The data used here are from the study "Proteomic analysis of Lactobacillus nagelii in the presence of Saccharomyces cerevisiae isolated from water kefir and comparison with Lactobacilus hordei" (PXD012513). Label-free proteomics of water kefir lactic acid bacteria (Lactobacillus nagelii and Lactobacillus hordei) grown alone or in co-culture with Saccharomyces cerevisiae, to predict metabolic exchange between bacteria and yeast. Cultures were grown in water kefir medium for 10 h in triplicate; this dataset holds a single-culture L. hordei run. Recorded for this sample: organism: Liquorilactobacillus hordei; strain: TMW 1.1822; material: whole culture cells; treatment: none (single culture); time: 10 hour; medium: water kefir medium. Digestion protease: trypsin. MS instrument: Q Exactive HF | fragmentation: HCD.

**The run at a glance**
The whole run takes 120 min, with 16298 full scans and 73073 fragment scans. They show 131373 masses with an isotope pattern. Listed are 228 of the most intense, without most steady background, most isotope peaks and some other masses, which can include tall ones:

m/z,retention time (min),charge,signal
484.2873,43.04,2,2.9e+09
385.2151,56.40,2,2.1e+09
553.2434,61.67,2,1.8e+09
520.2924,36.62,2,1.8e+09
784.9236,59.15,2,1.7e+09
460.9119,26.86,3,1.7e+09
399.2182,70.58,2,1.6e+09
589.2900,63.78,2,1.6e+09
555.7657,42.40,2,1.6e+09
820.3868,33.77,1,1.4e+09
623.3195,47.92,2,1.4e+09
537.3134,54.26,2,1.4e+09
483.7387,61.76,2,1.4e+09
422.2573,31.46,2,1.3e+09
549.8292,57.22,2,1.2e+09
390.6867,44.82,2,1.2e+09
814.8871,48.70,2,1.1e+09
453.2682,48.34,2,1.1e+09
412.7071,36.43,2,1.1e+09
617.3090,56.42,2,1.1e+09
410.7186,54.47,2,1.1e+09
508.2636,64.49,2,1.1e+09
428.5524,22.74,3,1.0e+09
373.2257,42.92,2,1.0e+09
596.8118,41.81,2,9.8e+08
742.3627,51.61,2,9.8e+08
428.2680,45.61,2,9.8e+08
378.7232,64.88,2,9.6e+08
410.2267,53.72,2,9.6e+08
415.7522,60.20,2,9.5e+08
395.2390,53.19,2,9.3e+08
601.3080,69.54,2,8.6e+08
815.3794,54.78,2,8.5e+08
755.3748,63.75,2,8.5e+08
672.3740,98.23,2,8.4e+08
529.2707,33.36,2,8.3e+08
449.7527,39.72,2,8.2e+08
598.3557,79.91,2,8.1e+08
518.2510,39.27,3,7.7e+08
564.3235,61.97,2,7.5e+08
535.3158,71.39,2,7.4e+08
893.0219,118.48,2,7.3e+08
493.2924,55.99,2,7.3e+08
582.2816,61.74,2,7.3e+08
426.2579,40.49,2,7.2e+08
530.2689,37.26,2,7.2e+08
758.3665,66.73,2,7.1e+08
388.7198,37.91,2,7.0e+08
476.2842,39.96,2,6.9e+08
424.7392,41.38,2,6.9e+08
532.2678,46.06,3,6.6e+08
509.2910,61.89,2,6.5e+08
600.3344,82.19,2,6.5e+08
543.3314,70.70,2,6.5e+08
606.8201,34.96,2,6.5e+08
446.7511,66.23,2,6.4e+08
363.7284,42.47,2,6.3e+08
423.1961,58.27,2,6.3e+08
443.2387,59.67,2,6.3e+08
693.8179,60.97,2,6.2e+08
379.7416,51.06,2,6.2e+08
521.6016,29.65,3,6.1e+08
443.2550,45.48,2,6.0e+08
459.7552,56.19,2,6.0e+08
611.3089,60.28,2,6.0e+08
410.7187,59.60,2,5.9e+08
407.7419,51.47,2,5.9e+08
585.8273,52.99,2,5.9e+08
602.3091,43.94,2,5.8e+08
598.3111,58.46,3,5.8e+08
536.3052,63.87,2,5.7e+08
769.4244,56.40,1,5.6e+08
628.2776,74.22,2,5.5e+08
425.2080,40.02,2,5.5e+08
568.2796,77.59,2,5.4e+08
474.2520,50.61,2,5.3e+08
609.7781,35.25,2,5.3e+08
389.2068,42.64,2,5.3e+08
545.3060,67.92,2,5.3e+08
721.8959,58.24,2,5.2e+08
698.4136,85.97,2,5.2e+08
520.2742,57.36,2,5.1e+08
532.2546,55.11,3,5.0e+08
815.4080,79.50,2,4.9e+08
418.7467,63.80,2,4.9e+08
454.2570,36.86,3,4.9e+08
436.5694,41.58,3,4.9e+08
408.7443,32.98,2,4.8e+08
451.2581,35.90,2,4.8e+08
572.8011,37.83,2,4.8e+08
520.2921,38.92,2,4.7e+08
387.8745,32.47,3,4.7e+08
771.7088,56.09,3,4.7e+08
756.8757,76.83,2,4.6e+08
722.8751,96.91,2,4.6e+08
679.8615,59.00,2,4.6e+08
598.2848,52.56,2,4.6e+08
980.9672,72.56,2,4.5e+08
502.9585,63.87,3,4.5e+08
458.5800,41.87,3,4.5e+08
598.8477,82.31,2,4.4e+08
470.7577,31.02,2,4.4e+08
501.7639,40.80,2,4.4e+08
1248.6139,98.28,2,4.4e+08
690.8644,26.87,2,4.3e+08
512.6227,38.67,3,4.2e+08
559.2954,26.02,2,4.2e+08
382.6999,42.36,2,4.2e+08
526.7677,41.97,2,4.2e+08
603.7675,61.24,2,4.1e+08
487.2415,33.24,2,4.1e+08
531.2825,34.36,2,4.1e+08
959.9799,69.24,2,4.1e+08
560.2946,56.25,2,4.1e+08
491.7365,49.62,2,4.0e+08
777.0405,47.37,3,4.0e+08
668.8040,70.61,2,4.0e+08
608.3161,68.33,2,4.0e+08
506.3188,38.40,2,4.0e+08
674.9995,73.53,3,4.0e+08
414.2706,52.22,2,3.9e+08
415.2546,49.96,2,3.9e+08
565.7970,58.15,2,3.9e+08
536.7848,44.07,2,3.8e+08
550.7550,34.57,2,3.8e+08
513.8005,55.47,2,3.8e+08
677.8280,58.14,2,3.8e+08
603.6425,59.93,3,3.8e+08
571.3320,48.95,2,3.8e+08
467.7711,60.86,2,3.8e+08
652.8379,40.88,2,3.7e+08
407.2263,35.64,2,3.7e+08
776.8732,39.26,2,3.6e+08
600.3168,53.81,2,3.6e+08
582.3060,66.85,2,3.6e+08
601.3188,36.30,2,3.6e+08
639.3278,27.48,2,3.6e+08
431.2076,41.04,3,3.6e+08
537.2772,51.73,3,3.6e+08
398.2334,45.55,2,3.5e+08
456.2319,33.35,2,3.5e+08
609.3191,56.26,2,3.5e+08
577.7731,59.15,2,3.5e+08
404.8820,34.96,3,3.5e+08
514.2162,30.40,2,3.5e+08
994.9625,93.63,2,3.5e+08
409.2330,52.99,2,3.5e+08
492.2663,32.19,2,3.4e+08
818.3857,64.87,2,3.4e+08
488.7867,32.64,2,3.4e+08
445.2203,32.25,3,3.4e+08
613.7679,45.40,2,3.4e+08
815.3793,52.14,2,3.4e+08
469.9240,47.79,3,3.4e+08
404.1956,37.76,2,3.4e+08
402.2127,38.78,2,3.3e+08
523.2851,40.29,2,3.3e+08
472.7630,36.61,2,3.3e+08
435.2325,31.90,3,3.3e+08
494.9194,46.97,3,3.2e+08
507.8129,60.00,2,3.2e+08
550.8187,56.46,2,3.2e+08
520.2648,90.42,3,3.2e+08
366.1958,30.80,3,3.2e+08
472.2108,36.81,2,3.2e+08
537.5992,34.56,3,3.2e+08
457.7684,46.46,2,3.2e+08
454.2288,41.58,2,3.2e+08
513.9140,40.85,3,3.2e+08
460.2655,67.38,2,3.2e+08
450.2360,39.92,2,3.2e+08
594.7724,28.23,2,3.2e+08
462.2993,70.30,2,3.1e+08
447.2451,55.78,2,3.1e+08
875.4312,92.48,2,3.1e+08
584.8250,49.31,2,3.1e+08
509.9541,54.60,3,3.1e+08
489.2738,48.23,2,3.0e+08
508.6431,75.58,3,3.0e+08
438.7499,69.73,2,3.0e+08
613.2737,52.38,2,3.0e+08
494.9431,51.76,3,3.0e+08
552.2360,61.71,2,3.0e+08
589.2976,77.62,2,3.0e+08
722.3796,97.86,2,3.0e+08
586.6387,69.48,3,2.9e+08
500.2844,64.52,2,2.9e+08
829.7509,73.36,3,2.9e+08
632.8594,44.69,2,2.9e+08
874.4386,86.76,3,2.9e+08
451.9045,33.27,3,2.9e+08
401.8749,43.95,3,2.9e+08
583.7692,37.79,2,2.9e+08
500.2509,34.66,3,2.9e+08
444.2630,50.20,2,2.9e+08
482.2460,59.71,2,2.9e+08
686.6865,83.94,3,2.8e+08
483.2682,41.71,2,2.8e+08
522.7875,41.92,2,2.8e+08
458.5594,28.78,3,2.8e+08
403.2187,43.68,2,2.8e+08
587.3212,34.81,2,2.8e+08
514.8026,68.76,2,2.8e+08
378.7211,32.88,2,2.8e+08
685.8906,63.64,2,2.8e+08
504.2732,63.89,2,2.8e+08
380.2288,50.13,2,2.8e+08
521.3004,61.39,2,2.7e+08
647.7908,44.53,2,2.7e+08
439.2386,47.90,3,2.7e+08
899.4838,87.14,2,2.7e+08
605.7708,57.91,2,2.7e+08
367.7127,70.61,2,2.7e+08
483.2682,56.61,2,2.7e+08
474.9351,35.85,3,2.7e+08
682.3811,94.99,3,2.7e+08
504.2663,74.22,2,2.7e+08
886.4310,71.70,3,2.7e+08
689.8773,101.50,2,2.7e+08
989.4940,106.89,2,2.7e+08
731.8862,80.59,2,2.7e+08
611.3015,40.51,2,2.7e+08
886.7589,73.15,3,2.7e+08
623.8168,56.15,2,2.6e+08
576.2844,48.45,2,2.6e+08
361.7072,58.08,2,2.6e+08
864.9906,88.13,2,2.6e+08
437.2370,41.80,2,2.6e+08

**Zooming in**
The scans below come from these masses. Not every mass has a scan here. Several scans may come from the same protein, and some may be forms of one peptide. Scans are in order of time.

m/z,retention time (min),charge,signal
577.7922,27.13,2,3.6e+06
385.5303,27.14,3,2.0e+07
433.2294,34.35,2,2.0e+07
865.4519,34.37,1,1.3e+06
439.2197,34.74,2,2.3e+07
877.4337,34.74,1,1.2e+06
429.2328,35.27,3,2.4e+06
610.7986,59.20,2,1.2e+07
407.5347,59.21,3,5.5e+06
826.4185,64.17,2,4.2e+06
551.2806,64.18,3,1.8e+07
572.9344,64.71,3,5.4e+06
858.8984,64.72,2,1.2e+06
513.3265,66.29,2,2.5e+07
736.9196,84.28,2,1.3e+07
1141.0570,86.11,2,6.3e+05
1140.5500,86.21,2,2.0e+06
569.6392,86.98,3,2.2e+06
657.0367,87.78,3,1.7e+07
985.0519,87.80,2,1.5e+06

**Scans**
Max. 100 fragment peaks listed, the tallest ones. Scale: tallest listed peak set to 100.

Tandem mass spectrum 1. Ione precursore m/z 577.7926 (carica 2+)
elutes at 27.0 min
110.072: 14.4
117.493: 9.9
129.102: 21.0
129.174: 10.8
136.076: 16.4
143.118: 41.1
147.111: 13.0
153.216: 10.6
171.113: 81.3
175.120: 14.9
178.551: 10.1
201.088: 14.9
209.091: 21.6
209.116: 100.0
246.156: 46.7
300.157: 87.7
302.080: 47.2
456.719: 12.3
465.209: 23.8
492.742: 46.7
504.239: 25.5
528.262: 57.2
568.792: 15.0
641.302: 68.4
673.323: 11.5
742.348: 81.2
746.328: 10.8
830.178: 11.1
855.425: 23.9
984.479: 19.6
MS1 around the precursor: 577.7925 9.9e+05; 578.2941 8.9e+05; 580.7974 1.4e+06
Peptide candidates:
1) VAELTHEEAR, probability 99%
Source protein: Ribonuclease Y (rny, A0A3Q8CYA6, Liquorilactobacillus hordei)
Fragment matches: 110.07: Imm-H, 143.12: a2, 171.11: b2, 175.12: y1, 201.09: AE internal, 246.16: y2, 300.16: b3, 492.74: y8²⁺, 504.24: y4, 528.26: y9²⁺, 568.79: precursor-H2O²⁺, 641.30: y5, 742.35: y6, 855.43: y7, 984.48: y8

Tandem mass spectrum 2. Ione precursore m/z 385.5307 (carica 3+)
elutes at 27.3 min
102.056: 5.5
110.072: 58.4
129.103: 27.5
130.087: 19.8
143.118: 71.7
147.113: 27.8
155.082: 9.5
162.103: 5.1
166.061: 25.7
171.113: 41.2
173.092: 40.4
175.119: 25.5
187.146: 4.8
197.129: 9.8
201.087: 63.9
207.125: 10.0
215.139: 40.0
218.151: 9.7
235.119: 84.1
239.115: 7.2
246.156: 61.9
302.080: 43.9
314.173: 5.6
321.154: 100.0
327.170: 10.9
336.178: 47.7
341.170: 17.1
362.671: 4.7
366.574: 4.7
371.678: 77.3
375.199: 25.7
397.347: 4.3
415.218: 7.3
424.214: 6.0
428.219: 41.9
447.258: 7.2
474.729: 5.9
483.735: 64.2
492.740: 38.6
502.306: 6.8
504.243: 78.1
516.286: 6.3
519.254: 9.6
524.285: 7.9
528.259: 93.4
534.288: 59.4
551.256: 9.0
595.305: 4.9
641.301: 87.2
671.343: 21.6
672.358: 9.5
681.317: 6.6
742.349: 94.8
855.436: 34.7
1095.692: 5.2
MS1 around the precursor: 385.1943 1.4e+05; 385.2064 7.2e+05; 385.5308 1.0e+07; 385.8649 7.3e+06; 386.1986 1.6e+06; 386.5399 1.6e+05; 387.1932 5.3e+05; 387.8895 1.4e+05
The same neutral mass as scan 1, in a different charge state and at about the same time. Shared peaks include scan 1's y1, y2, y4, y5, y6, y7, y8²⁺ and y9²⁺.
Peptide candidates:
1) VAELTHEEAR, probability 99%
Source protein: Ribonuclease Y (rny, A0A3Q8CYA6, Liquorilactobacillus hordei)
Fragment matches: 102.06: Imm-E, 110.07: Imm-H, 143.12: a2, 171.11: b2, 173.09: AE-CO internal, 175.12: y1, 187.15: LT-CO internal, 197.13: LT-H2O internal, 201.09: AE internal, 215.14: LT internal, 239.12: TH internal, 246.16: y2, 314.17: AEL internal, 321.15: y5²⁺, 362.67: y6-H2O²⁺, 371.68: y6²⁺, 375.20: y3, 415.22: AELT internal, 428.22: y7²⁺, 483.74: y8-H2O²⁺, 492.74: y8²⁺, 504.24: y4, 519.25: y9-H2O²⁺, 528.26: y9²⁺, 641.30: y5, 742.35: y6, 855.44: y7

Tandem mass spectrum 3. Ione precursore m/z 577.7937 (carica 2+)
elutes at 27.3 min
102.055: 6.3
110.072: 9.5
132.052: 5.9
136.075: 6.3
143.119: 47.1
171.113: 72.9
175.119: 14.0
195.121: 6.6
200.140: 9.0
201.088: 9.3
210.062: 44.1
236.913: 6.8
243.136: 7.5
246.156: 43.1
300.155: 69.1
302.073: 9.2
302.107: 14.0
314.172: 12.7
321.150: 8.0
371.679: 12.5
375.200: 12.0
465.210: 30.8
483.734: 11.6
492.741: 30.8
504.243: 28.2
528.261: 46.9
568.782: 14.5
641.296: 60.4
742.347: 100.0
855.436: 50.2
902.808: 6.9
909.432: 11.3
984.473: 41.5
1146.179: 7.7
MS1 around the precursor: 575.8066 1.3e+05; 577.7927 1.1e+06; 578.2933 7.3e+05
Same precursor as scan 1 and at about the same time. Shared peaks include that scan's y2, y4, y5, y6, y7, y8, y8²⁺ and y9²⁺.
Peptide candidates:
1) VAELTHEEAR, probability 99%
Source protein: Ribonuclease Y (rny, A0A3Q8CYA6, Liquorilactobacillus hordei)
Fragment matches: 102.06: Imm-E, 110.07: Imm-H, 143.12: a2, 171.11: b2, 175.12: y1, 201.09: AE internal, 243.14: EL internal, 246.16: y2, 300.16: b3, 314.17: AEL internal, 321.15: y5²⁺, 371.68: y6²⁺, 375.20: y3, 483.73: y8-H2O²⁺, 492.74: y8²⁺, 504.24: y4, 528.26: y9²⁺, 568.78: precursor-H2O²⁺, 641.30: y5, 742.35: y6, 855.44: y7, 909.43: b8, 984.47: y8

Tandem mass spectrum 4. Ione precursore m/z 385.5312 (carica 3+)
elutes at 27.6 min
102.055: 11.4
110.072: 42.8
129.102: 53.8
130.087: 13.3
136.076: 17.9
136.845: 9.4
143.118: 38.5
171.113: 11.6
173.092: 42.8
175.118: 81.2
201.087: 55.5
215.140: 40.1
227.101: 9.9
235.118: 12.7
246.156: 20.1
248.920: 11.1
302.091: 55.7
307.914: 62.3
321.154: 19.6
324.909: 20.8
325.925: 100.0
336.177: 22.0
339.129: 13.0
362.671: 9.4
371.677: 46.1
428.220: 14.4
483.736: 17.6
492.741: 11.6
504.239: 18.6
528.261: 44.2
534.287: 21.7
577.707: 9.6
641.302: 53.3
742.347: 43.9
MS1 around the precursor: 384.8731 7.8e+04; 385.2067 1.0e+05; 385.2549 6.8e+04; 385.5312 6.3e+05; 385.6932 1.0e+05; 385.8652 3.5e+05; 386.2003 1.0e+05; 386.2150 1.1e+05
The same neutral mass as scan 3, in a different charge state and at about the same time. Shared peaks include that scan's y2, y4, y5, y5²⁺, y6, y6²⁺, y8²⁺ and y9²⁺.
Peptide candidates:
1) VAELTHEEAR, probability 99%
Source protein: Ribonuclease Y (rny, A0A3Q8CYA6, Liquorilactobacillus hordei)
Fragment matches: 102.06: Imm-E, 110.07: Imm-H, 143.12: a2, 171.11: b2, 173.09: AE-CO internal, 175.12: y1, 201.09: AE internal, 215.14: LT internal, 246.16: y2, 321.15: y5²⁺, 362.67: y6-H2O²⁺, 371.68: y6²⁺, 428.22: y7²⁺, 483.74: y8-H2O²⁺, 492.74: y8²⁺, 504.24: y4, 528.26: y9²⁺, 641.30: y5, 742.35: y6

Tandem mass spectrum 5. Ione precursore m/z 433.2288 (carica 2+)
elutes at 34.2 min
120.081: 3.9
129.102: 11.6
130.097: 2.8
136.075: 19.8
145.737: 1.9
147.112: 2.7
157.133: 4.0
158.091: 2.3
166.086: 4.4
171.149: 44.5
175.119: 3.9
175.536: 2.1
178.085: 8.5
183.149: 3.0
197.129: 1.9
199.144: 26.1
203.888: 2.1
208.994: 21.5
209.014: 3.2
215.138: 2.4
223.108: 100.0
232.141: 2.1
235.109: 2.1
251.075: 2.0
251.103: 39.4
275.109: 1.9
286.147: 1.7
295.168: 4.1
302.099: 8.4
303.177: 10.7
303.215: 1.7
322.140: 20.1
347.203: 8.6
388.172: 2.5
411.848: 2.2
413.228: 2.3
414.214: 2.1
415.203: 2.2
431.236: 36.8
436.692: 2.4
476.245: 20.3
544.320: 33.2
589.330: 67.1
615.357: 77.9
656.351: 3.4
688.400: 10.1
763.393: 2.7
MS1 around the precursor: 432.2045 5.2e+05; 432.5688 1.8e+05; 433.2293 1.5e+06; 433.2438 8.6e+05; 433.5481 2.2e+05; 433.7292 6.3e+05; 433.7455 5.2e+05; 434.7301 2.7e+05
Peptide candidates:
1) SYAIQAGR, probability 99%
Source protein: Ribonuclease Y (rny, A0A3Q8CYA6, Liquorilactobacillus hordei)
Fragment matches: 136.08: Imm-Y, 158.09: y1-NH3, 175.12: y1, 223.11: a2, 232.14: y2, 235.11: YA internal, 251.10: b2, 303.18: y3, 322.14: b3, 413.23: y4-H2O, 414.21: y4-NH3, 431.24: y4, 544.32: y5, 615.36: y6

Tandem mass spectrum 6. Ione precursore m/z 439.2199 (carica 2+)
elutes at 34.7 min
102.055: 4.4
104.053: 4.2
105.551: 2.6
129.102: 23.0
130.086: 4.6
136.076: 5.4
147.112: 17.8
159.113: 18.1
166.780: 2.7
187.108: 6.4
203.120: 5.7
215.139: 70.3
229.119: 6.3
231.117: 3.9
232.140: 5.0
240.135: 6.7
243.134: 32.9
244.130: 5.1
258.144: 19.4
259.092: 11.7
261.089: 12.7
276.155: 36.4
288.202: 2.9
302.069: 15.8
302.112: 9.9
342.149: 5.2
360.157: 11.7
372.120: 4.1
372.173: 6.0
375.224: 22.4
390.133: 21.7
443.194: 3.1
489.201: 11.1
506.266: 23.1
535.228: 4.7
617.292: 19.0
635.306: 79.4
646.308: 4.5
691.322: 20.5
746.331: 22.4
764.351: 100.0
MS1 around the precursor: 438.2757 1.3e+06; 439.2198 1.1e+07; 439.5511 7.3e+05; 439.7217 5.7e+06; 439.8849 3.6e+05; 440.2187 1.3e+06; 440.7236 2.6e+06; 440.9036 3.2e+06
Peptide candidates:
1) IEEMVEK, probability 99%
Source protein: Ribonuclease Y (rny, A0A3Q8CYA6, Liquorilactobacillus hordei)
Fragment matches: 102.06: Imm-E, 104.05: Imm-M, 129.10: y1-H2O, 130.09: y1-NH3, 147.11: y1, 203.12: MV-CO internal, 215.14: a2, 229.12: VE internal, 231.12: MV internal, 243.13: b2, 258.14: y2-H2O, 259.09: EE internal, 261.09: EM internal, 276.16: y2, 342.15: EMV-H2O internal, 360.16: EMV internal, 372.12: EEM-H2O internal, 372.17: b3, 375.22: y3, 390.13: EEM internal, 489.20: EEMV internal, 506.27: y4, 617.29: y5-H2O, 635.31: y5, 746.33: y6-H2O, 764.35: y6

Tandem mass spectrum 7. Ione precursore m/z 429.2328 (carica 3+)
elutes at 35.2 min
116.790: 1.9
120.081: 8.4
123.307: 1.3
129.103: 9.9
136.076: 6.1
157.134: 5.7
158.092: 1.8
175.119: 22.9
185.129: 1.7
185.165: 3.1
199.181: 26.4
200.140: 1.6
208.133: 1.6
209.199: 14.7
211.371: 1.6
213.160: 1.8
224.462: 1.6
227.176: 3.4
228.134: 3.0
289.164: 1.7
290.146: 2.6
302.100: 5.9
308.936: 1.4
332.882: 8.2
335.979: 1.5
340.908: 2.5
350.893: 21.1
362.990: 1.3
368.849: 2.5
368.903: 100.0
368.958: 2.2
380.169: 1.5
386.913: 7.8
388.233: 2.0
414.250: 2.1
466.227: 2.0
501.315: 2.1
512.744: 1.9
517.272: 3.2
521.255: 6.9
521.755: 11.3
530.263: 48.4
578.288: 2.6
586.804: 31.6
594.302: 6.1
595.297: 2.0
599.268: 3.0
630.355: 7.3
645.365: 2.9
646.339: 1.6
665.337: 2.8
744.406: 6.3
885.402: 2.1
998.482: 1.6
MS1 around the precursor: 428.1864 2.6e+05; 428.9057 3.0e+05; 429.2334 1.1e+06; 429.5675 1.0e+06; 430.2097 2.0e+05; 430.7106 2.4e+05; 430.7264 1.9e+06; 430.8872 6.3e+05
Peptide candidates:
1) LLQREENLDR, probability 99%
Source protein: Ribonuclease Y (rny, A0A3Q8CYA6, Liquorilactobacillus hordei)
Fragment matches: 158.09: y1-NH3, 175.12: y1, 199.18: a2, 227.18: b2, 290.15: y2, 517.27: y4, 521.26: y8-H2O²⁺, 530.26: y8²⁺, 578.29: y9-NH3²⁺, 586.80: y9²⁺

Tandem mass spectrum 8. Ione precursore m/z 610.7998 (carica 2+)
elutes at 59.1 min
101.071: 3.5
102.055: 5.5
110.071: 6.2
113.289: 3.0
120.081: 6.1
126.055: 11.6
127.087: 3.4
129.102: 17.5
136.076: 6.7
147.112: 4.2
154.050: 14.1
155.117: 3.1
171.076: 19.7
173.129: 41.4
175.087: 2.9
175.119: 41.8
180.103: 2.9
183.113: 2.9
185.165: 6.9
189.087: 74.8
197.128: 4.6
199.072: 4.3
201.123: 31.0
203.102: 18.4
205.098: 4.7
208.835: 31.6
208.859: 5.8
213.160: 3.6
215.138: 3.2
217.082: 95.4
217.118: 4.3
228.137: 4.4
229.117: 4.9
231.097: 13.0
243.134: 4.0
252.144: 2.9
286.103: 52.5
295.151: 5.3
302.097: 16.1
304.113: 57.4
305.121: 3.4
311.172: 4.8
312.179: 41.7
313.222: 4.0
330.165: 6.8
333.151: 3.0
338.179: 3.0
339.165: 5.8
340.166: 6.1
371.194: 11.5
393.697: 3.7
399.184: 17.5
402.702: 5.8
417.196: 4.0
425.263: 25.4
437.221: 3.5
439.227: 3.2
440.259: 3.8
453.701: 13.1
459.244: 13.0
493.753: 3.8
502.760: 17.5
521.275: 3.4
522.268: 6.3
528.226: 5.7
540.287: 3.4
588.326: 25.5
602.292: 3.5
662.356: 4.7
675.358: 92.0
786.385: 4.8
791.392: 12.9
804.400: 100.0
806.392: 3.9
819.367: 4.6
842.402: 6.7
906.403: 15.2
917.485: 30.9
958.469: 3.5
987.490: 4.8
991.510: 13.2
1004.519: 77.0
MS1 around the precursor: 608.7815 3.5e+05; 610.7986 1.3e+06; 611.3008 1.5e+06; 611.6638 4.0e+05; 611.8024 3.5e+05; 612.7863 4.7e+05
Peptide candidates:
1) SESLESYIHR, probability 99%
Source protein: Ribonuclease Y (rny, A0A3Q8CYA6, Liquorilactobacillus hordei)
Fragment matches: 102.06: Imm-E, 110.07: Imm-H, 136.08: Imm-Y, 173.13: SL-CO internal, 175.12: y1, 183.11: SL-H2O internal, 189.09: a2, 199.07: b2-H2O, 201.12: SL internal, 215.14: LE-CO internal, 217.08: b2, 243.13: LE internal, 286.10: b3-H2O, 295.15: y2-NH3, 304.11: b3, 312.18: y2, 330.17: ESL internal, 338.18: y5²⁺, 393.70: y6-H2O²⁺, 399.18: b4-H2O, 402.70: y6²⁺, 417.20: b4, 425.26: y3, 459.24: y7²⁺, 493.75: y8-H2O²⁺, 502.76: y8²⁺, 528.23: b5-H2O, 588.33: y4, 602.29: precursor-NH3²⁺, 675.36: y5, 786.39: y6-H2O, 804.40: y6, 917.49: y7, 987.49: y8-NH3, 1004.52: y8

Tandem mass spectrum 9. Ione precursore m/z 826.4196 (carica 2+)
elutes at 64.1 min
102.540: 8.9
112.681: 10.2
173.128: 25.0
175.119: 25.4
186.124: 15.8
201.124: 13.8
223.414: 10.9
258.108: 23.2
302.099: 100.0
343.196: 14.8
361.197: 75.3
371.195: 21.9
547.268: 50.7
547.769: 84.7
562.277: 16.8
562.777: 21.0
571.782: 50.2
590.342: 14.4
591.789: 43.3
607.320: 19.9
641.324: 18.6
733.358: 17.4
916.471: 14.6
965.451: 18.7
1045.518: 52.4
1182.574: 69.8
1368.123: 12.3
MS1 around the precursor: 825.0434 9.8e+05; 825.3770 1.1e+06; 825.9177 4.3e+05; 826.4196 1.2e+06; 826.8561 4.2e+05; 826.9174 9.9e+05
Peptide candidates:
1) ADALVHEQELELER, probability 90%
Source protein: Ribonuclease Y (rny, A0A3Q8CYA6, Liquorilactobacillus hordei)
Fragment matches: 175.12: y1, 258.11: b3, 343.20: a4, 371.20: b4, 591.79: y9²⁺, 607.32: b6, 641.32: y10²⁺, 916.47: y7, 1045.52: y8, 1182.57: y9

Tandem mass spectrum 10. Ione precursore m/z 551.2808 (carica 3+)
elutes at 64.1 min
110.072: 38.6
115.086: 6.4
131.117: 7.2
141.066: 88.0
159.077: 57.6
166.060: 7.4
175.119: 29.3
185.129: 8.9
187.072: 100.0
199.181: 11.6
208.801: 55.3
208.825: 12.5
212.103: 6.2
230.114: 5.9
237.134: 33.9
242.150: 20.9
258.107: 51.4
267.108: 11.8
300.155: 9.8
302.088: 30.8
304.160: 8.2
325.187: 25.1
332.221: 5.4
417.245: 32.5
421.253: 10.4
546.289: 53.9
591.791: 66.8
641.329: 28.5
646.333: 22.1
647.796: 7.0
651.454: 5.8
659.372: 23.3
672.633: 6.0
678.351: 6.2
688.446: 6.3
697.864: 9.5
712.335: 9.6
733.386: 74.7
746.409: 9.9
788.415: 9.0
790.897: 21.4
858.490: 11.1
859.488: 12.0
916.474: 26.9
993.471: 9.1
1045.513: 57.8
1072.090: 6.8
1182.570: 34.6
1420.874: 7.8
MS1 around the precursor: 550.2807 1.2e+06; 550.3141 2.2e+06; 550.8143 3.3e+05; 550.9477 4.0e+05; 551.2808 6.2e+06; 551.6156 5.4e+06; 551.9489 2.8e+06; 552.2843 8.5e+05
Same neutral mass as scan 9, at another charge and at about the same time. Recurring here: that scan's b3, y1, y7, y8, y9, y9²⁺ and y10²⁺.
Peptide candidates:
1) ADALVHEQELELER, probability 99%
Source protein: Ribonuclease Y (rny, A0A3Q8CYA6, Liquorilactobacillus hordei)
Fragment matches: 110.07: Imm-H, 159.08: a2, 175.12: y1, 185.13: AL internal, 187.07: b2, 230.11: a3, 237.13: VH internal, 258.11: b3, 267.11: HE internal, 300.16: DAL internal, 304.16: y2, 417.25: y3, 421.25: ALVH internal, 546.29: y4, 591.79: y9²⁺, 641.33: y10²⁺, 659.37: y5, 697.86: y11²⁺, 733.39: y12²⁺, 788.42: y6, 790.90: y13²⁺, 916.47: y7, 993.47: b9, 1045.51: y8, 1182.57: y9

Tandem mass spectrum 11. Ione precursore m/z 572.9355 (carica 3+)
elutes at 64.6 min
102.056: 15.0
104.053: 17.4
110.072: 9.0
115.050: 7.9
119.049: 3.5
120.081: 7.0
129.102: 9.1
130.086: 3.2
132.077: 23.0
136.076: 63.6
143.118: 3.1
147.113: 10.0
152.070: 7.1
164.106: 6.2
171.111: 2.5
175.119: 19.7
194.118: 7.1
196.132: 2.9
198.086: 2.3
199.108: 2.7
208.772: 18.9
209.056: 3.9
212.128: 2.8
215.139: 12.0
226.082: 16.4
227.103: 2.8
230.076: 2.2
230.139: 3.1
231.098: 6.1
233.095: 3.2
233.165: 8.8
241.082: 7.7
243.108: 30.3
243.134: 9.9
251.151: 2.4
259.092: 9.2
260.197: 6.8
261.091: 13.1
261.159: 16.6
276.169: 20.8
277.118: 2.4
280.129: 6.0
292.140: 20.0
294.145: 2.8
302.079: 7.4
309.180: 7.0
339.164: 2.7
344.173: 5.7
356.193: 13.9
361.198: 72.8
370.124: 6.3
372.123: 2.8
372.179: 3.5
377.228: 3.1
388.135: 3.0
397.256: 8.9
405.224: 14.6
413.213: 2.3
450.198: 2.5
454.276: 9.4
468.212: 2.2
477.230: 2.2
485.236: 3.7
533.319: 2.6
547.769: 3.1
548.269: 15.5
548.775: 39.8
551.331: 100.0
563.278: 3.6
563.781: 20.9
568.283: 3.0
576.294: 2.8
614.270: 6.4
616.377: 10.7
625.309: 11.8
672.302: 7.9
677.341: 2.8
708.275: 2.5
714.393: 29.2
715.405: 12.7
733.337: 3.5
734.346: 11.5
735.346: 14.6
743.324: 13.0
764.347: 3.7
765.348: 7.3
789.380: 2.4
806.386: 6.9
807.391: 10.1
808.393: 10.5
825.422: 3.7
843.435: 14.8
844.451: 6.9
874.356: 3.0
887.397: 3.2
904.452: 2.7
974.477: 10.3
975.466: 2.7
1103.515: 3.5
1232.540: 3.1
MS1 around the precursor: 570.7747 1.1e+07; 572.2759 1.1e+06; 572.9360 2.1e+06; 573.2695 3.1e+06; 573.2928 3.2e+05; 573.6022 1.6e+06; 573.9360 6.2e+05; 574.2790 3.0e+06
Peptide candidates:
1) NQIEEEMEYPGHIK, probability 99%
Source protein: Ribonuclease Y (rny, A0A3Q8CYA6, Liquorilactobacillus hordei)
Fragment matches: 102.06: Imm-E, 104.05: Imm-M, 110.07: Imm-H, 129.10: y1-H2O, 130.09: y1-NH3, 136.08: Imm-Y, 147.11: y1, 215.14: IE-CO internal, 226.08: b2-NH3, 231.10: EE-CO internal, 233.10: EM-CO internal, 241.08: EE-H2O internal, 243.11: b2, 243.13: IE internal, 251.15: HI internal, 259.09: EE internal, 260.20: y2, 261.09: EM internal, 276.17: y5²⁺, 292.14: PGH internal, 339.16: b3-NH3, 356.19: b3, 370.12: EEE-H2O internal, 372.18: IEE internal, 388.14: EEE internal, 397.26: y3, 405.22: PGHI internal, 413.21: y7-H2O²⁺, 454.28: y4, 468.21: b4-NH3, 485.24: b4, 551.33: y5, 672.30: y11-H2O²⁺, 714.39: y6, 743.32: b6, 825.42: y7-H2O, 843.44: y7, 874.36: b7, 974.48: y8, 1103.52: y9

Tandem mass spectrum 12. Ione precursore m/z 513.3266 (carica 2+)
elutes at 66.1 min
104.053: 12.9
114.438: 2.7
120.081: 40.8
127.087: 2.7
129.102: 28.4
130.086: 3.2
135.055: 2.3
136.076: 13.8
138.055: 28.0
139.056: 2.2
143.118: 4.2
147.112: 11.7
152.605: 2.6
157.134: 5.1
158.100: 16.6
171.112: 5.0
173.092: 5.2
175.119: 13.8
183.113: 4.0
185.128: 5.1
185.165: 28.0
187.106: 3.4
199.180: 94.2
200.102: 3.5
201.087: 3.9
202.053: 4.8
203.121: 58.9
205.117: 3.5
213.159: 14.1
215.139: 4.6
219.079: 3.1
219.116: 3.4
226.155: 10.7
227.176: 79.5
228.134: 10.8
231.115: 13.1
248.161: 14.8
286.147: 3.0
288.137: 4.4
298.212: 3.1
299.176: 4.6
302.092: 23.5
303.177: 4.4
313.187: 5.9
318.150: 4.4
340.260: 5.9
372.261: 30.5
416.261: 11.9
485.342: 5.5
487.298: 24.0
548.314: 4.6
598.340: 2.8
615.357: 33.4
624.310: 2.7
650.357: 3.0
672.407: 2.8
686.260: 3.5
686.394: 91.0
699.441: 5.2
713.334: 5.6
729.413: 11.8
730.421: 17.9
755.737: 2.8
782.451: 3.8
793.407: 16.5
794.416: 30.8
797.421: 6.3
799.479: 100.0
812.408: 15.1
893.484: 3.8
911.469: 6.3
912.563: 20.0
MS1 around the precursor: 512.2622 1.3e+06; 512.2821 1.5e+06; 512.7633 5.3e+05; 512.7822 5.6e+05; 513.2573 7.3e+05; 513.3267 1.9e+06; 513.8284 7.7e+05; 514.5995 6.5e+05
Peptide candidates:
1) ILIAQAIQR, probability 99%
Source protein: Ribonuclease Y (rny, A0A3Q8CYA6, Liquorilactobacillus hordei)
Fragment matches: 157.13: IA-CO internal, 175.12: y1, 185.13: IA internal, 199.18: a2, 200.10: AQ internal, 227.18: b2, 298.21: LIA internal, 303.18: y2, 313.19: IAQ internal, 340.26: b3, 416.26: y3, 487.30: y4, 615.36: y5, 686.39: y6, 782.45: y7-NH3, 799.48: y7, 912.56: y8

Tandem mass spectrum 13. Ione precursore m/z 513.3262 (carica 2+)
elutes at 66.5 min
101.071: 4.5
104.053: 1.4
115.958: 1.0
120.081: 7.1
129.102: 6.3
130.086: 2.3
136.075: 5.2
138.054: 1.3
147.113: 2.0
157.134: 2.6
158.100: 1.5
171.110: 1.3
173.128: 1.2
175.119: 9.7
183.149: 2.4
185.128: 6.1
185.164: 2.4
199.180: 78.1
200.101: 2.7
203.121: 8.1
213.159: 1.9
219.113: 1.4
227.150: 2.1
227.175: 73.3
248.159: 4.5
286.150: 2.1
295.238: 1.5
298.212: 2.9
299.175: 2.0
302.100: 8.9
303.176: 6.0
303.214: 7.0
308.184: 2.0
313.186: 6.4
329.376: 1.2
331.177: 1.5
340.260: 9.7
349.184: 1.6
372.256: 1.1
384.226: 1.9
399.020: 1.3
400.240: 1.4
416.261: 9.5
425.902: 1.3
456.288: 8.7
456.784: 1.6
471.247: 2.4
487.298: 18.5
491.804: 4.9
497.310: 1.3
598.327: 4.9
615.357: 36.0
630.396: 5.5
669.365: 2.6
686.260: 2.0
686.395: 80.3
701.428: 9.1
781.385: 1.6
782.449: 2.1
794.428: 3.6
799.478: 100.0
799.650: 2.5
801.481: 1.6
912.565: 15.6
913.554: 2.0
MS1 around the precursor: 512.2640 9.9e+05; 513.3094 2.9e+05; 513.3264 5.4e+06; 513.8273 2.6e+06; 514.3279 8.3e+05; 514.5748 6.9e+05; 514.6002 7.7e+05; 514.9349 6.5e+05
Same precursor as scan 12 and at about the same time. The peaks in common include scan 12's y1, y2, y3, y4, y5, y6, y7 and y8.
Peptide candidates:
1) ILIAQAIQR, probability 99%
Source protein: Ribonuclease Y (rny, A0A3Q8CYA6, Liquorilactobacillus hordei)
Fragment matches: 101.07: Imm-Q, 157.13: IA-CO internal, 175.12: y1, 185.13: IA internal, 199.18: a2, 200.10: AQ internal, 227.18: b2, 286.15: y2-NH3, 298.21: LIA internal, 303.18: y2, 308.18: y5²⁺, 313.19: IAQ internal, 340.26: b3, 384.23: IAQA internal, 400.24: y7²⁺, 416.26: y3, 456.78: y8²⁺, 487.30: y4, 598.33: y5-NH3, 615.36: y5, 669.37: y6-NH3, 686.40: y6, 782.45: y7-NH3, 799.48: y7, 912.57: y8

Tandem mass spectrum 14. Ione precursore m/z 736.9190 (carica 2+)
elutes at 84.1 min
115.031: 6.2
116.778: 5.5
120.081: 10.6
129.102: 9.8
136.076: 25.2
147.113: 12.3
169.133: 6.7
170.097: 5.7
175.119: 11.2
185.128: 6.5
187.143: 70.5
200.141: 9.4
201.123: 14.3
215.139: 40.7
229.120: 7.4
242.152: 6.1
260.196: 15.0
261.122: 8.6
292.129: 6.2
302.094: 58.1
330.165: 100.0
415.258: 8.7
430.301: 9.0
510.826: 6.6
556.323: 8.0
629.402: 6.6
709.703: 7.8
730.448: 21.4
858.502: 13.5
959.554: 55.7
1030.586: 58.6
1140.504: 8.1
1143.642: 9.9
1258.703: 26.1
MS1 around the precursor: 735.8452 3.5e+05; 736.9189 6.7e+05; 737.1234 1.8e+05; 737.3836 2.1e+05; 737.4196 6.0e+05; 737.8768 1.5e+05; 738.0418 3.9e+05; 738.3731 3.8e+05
Peptide candidates:
1) TLDIATQTAQGILK, probability 99%
Source protein: Ribonuclease Y (rny, A0A3Q8CYA6, Liquorilactobacillus hordei)
Fragment matches: 129.10: y1-H2O, 147.11: y1, 185.13: IA internal, 187.14: a2, 201.12: LD-CO internal, 215.14: b2, 229.12: LD internal, 260.20: y2, 330.17: b3, 430.30: y4, 629.40: y6, 730.45: y7, 858.50: y8, 959.55: y9, 1030.59: y10, 1258.70: y12

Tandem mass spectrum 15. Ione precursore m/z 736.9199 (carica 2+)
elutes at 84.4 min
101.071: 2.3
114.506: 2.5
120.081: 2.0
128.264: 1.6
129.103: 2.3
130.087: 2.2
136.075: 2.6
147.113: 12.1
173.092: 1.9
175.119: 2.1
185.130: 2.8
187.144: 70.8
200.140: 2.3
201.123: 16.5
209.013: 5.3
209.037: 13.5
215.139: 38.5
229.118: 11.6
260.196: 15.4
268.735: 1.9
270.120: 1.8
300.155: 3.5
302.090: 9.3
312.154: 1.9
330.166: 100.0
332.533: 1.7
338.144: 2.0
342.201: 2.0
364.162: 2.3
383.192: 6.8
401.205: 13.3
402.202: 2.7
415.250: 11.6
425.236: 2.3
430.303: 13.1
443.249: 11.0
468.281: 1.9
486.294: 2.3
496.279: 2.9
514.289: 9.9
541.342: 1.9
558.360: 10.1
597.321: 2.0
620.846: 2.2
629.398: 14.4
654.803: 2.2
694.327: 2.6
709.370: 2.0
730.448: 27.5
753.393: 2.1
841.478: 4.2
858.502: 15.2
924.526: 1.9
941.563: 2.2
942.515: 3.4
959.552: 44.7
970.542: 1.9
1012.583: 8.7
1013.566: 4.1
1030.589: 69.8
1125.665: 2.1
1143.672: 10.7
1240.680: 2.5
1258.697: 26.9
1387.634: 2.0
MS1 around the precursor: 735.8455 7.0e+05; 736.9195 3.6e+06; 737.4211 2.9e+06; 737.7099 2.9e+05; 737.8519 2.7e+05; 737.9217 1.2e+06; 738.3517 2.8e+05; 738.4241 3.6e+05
The same precursor as scan 14 and at about the same time. Recurring here: that scan's y2, y4, y6, y7, y8, y9, y10 and y12.
Peptide candidates:
1) TLDIATQTAQGILK, probability 99%
Source protein: Ribonuclease Y (rny, A0A3Q8CYA6, Liquorilactobacillus hordei)
Fragment matches: 101.07: Imm-Q, 129.10: y1-H2O, 130.09: y1-NH3, 147.11: y1, 173.09: AT internal, 185.13: IA internal, 187.14: a2, 201.12: LD-CO internal, 215.14: b2, 229.12: LD internal, 260.20: y2, 300.16: DIA internal, 312.15: b3-H2O, 330.17: b3, 342.20: LDI internal, 401.21: DIAT internal, 425.24: b4-H2O, 430.30: y4, 443.25: b4, 486.29: a5, 496.28: b5-H2O, 514.29: b5, 558.36: y5, 597.32: b6-H2O, 620.85: y12-H2O²⁺, 629.40: y6, 730.45: y7, 841.48: y8-NH3, 858.50: y8, 959.55: y9, 1012.58: y10-H2O, 1013.57: y10-NH3, 1030.59: y10, 1125.67: y11-H2O, 1143.67: y11, 1240.68: y12-H2O, 1258.70: y12

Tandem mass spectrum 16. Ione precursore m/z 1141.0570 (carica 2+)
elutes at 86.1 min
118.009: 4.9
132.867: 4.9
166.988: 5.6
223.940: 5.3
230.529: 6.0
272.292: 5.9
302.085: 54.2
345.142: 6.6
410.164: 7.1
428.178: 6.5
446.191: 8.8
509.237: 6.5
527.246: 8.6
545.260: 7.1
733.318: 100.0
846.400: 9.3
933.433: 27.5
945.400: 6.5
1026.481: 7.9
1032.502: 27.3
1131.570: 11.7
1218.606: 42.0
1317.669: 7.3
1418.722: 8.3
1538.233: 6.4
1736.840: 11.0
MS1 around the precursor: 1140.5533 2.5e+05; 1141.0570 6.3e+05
Peptide candidates:
1) SAADTVSETTVSVVSLPNDEMK with an M+1 precursor, probability 99%
Source protein: Ribonuclease Y (rny, A0A3Q8CYA6, Liquorilactobacillus hordei)
Fragment matches: 345.14: b4, 428.18: b5-H2O, 446.19: b5, 527.25: b6-H2O, 545.26: b6, 733.32: y6, 846.40: y7, 933.43: y8, 1032.50: y9, 1131.57: y10, 1218.61: y11, 1317.67: y12, 1418.72: y13

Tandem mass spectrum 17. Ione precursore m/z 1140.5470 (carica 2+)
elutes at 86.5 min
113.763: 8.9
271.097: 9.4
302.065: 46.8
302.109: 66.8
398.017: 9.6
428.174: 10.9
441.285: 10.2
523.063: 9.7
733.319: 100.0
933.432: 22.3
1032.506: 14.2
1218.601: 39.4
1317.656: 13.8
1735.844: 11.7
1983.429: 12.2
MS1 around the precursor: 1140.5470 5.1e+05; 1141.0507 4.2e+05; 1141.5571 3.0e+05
Peptide candidates:
1) SAADTVSETTVSVVSLPNDEMK, probability 90%
Source protein: Ribonuclease Y (rny, A0A3Q8CYA6, Liquorilactobacillus hordei)
Fragment matches: 428.17: b5-H2O, 733.32: y6, 933.43: y8, 1032.51: y9, 1218.60: y11, 1317.66: y12, 1735.84: y16

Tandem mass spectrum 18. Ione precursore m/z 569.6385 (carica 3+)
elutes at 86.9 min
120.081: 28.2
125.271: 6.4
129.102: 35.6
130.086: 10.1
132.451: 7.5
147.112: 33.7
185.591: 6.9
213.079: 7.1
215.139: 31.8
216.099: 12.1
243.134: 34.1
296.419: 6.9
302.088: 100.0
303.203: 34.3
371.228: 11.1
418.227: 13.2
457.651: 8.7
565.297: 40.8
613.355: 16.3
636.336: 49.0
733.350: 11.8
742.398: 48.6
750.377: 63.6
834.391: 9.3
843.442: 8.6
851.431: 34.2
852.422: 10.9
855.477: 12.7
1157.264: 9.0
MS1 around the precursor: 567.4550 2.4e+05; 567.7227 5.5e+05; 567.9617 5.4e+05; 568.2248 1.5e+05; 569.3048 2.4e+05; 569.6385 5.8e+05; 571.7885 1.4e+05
Peptide candidates:
1) LEKLEEITNAFDGVK with an M+1 precursor, probability 99%
Source protein: Ribonuclease Y (rny, A0A3Q8CYA6, Liquorilactobacillus hordei)
Fragment matches: 120.08: Imm-F, 129.10: y1-H2O, 130.09: y1-NH3, 147.11: y1, 215.14: a2, 216.10: TN internal, 243.13: b2, 303.20: y3, 371.23: b3, 418.23: y4, 565.30: y5, 613.36: b5, 636.34: y6, 733.35: y7-NH3, 742.40: b6, 750.38: y7, 834.39: y8-NH3, 851.43: y8, 855.48: b7

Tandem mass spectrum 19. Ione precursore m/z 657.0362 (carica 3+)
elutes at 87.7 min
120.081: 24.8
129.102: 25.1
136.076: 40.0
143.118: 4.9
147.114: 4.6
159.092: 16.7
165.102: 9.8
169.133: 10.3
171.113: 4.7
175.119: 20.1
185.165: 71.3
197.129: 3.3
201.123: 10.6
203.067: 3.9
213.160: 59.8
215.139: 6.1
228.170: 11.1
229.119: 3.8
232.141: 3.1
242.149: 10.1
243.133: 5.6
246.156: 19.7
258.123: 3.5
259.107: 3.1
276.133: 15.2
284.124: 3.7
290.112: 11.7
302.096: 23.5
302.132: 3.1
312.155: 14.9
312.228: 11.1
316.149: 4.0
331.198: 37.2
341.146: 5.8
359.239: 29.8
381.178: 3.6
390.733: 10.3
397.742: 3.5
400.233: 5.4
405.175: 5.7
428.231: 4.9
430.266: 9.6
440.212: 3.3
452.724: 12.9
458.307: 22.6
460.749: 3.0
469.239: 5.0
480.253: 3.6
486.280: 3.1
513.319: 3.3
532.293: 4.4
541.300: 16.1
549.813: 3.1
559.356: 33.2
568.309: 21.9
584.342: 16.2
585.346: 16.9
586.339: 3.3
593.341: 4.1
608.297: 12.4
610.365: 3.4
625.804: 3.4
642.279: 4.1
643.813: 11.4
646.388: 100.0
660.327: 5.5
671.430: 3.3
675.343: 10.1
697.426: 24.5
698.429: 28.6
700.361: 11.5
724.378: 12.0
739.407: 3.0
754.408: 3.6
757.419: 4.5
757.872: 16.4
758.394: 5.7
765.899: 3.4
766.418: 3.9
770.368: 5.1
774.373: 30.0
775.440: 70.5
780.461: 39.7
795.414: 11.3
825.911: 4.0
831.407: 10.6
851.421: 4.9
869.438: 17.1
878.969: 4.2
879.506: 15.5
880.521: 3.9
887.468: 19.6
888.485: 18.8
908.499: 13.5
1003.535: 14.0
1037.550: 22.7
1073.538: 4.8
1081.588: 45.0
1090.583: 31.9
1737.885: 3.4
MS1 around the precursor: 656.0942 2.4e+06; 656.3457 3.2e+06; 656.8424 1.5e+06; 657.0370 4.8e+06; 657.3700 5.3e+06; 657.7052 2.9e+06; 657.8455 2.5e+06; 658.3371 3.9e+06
Peptide candidates:
1) VIVKPNEVSDLESTVLAR, probability 99%
Source protein: Ribonuclease Y (rny, A0A3Q8CYA6, Liquorilactobacillus hordei)
Fragment matches: 175.12: y1, 185.17: a2, 201.12: TV internal, 203.07: SD internal, 213.16: b2, 215.14: LE-CO internal, 228.17: VK internal, 229.12: EV internal, 243.13: LE internal, 246.16: y2, 284.12: VSD-H2O internal, 302.13: VSD internal, 312.23: b3, 316.15: EVS internal, 341.15: PNE internal, 359.24: y3, 390.73: b7²⁺, 440.21: PNEV internal, 458.31: y4, 469.24: KPNE internal, 532.29: b10-H2O²⁺, 541.30: b10²⁺, 559.36: y5, 646.39: y6, 757.42: y7-H2O, 780.46: b7, 878.97: y16²⁺, 1003.54: y9, 1073.54: y10-NH3, 1081.59: b10, 1090.58: y10

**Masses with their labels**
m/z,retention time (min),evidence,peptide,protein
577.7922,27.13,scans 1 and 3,VAELTHEEAR,rny
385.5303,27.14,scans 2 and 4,VAELTHEEAR,rny
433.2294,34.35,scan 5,SYAIQAGR,rny
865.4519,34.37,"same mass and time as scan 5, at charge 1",SYAIQAGR,rny
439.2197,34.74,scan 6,IEEMVEK,rny
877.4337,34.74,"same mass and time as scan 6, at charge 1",IEEMVEK,rny
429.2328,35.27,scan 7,LLQREENLDR,rny
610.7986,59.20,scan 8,SESLESYIHR,rny
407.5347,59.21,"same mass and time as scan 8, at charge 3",SESLESYIHR,rny
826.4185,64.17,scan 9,ADALVHEQELELER,rny
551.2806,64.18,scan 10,ADALVHEQELELER,rny
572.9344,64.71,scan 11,NQIEEEMEYPGHIK,rny
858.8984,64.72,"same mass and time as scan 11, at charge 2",NQIEEEMEYPGHIK,rny
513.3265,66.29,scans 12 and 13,ILIAQAIQR,rny
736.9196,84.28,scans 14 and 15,TLDIATQTAQGILK,rny
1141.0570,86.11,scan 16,SAADTVSETTVSVVSLPNDEMK with an M+1 precursor,rny
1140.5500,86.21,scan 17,SAADTVSETTVSVVSLPNDEMK,rny
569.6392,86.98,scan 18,LEKLEEITNAFDGVK with an M+1 precursor,rny
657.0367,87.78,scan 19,VIVKPNEVSDLESTVLAR,rny
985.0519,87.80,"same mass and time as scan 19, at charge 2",VIVKPNEVSDLESTVLAR,rny

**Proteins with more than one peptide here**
- Scans 1, 2, 3, 4, 5, 6, 7, 8, 9, 10, 11, 12, 13, 14, 15, 16, 17, 18 and 19: 12 peptides of Ribonuclease Y (rny, A0A3Q8CYA6, Liquorilactobacillus hordei). These scans cover residues 33-46, 92-101, 134-157, 193-223, 285-291, 436-460, 462-469, 473-490 and 494-507 of its 521 residues.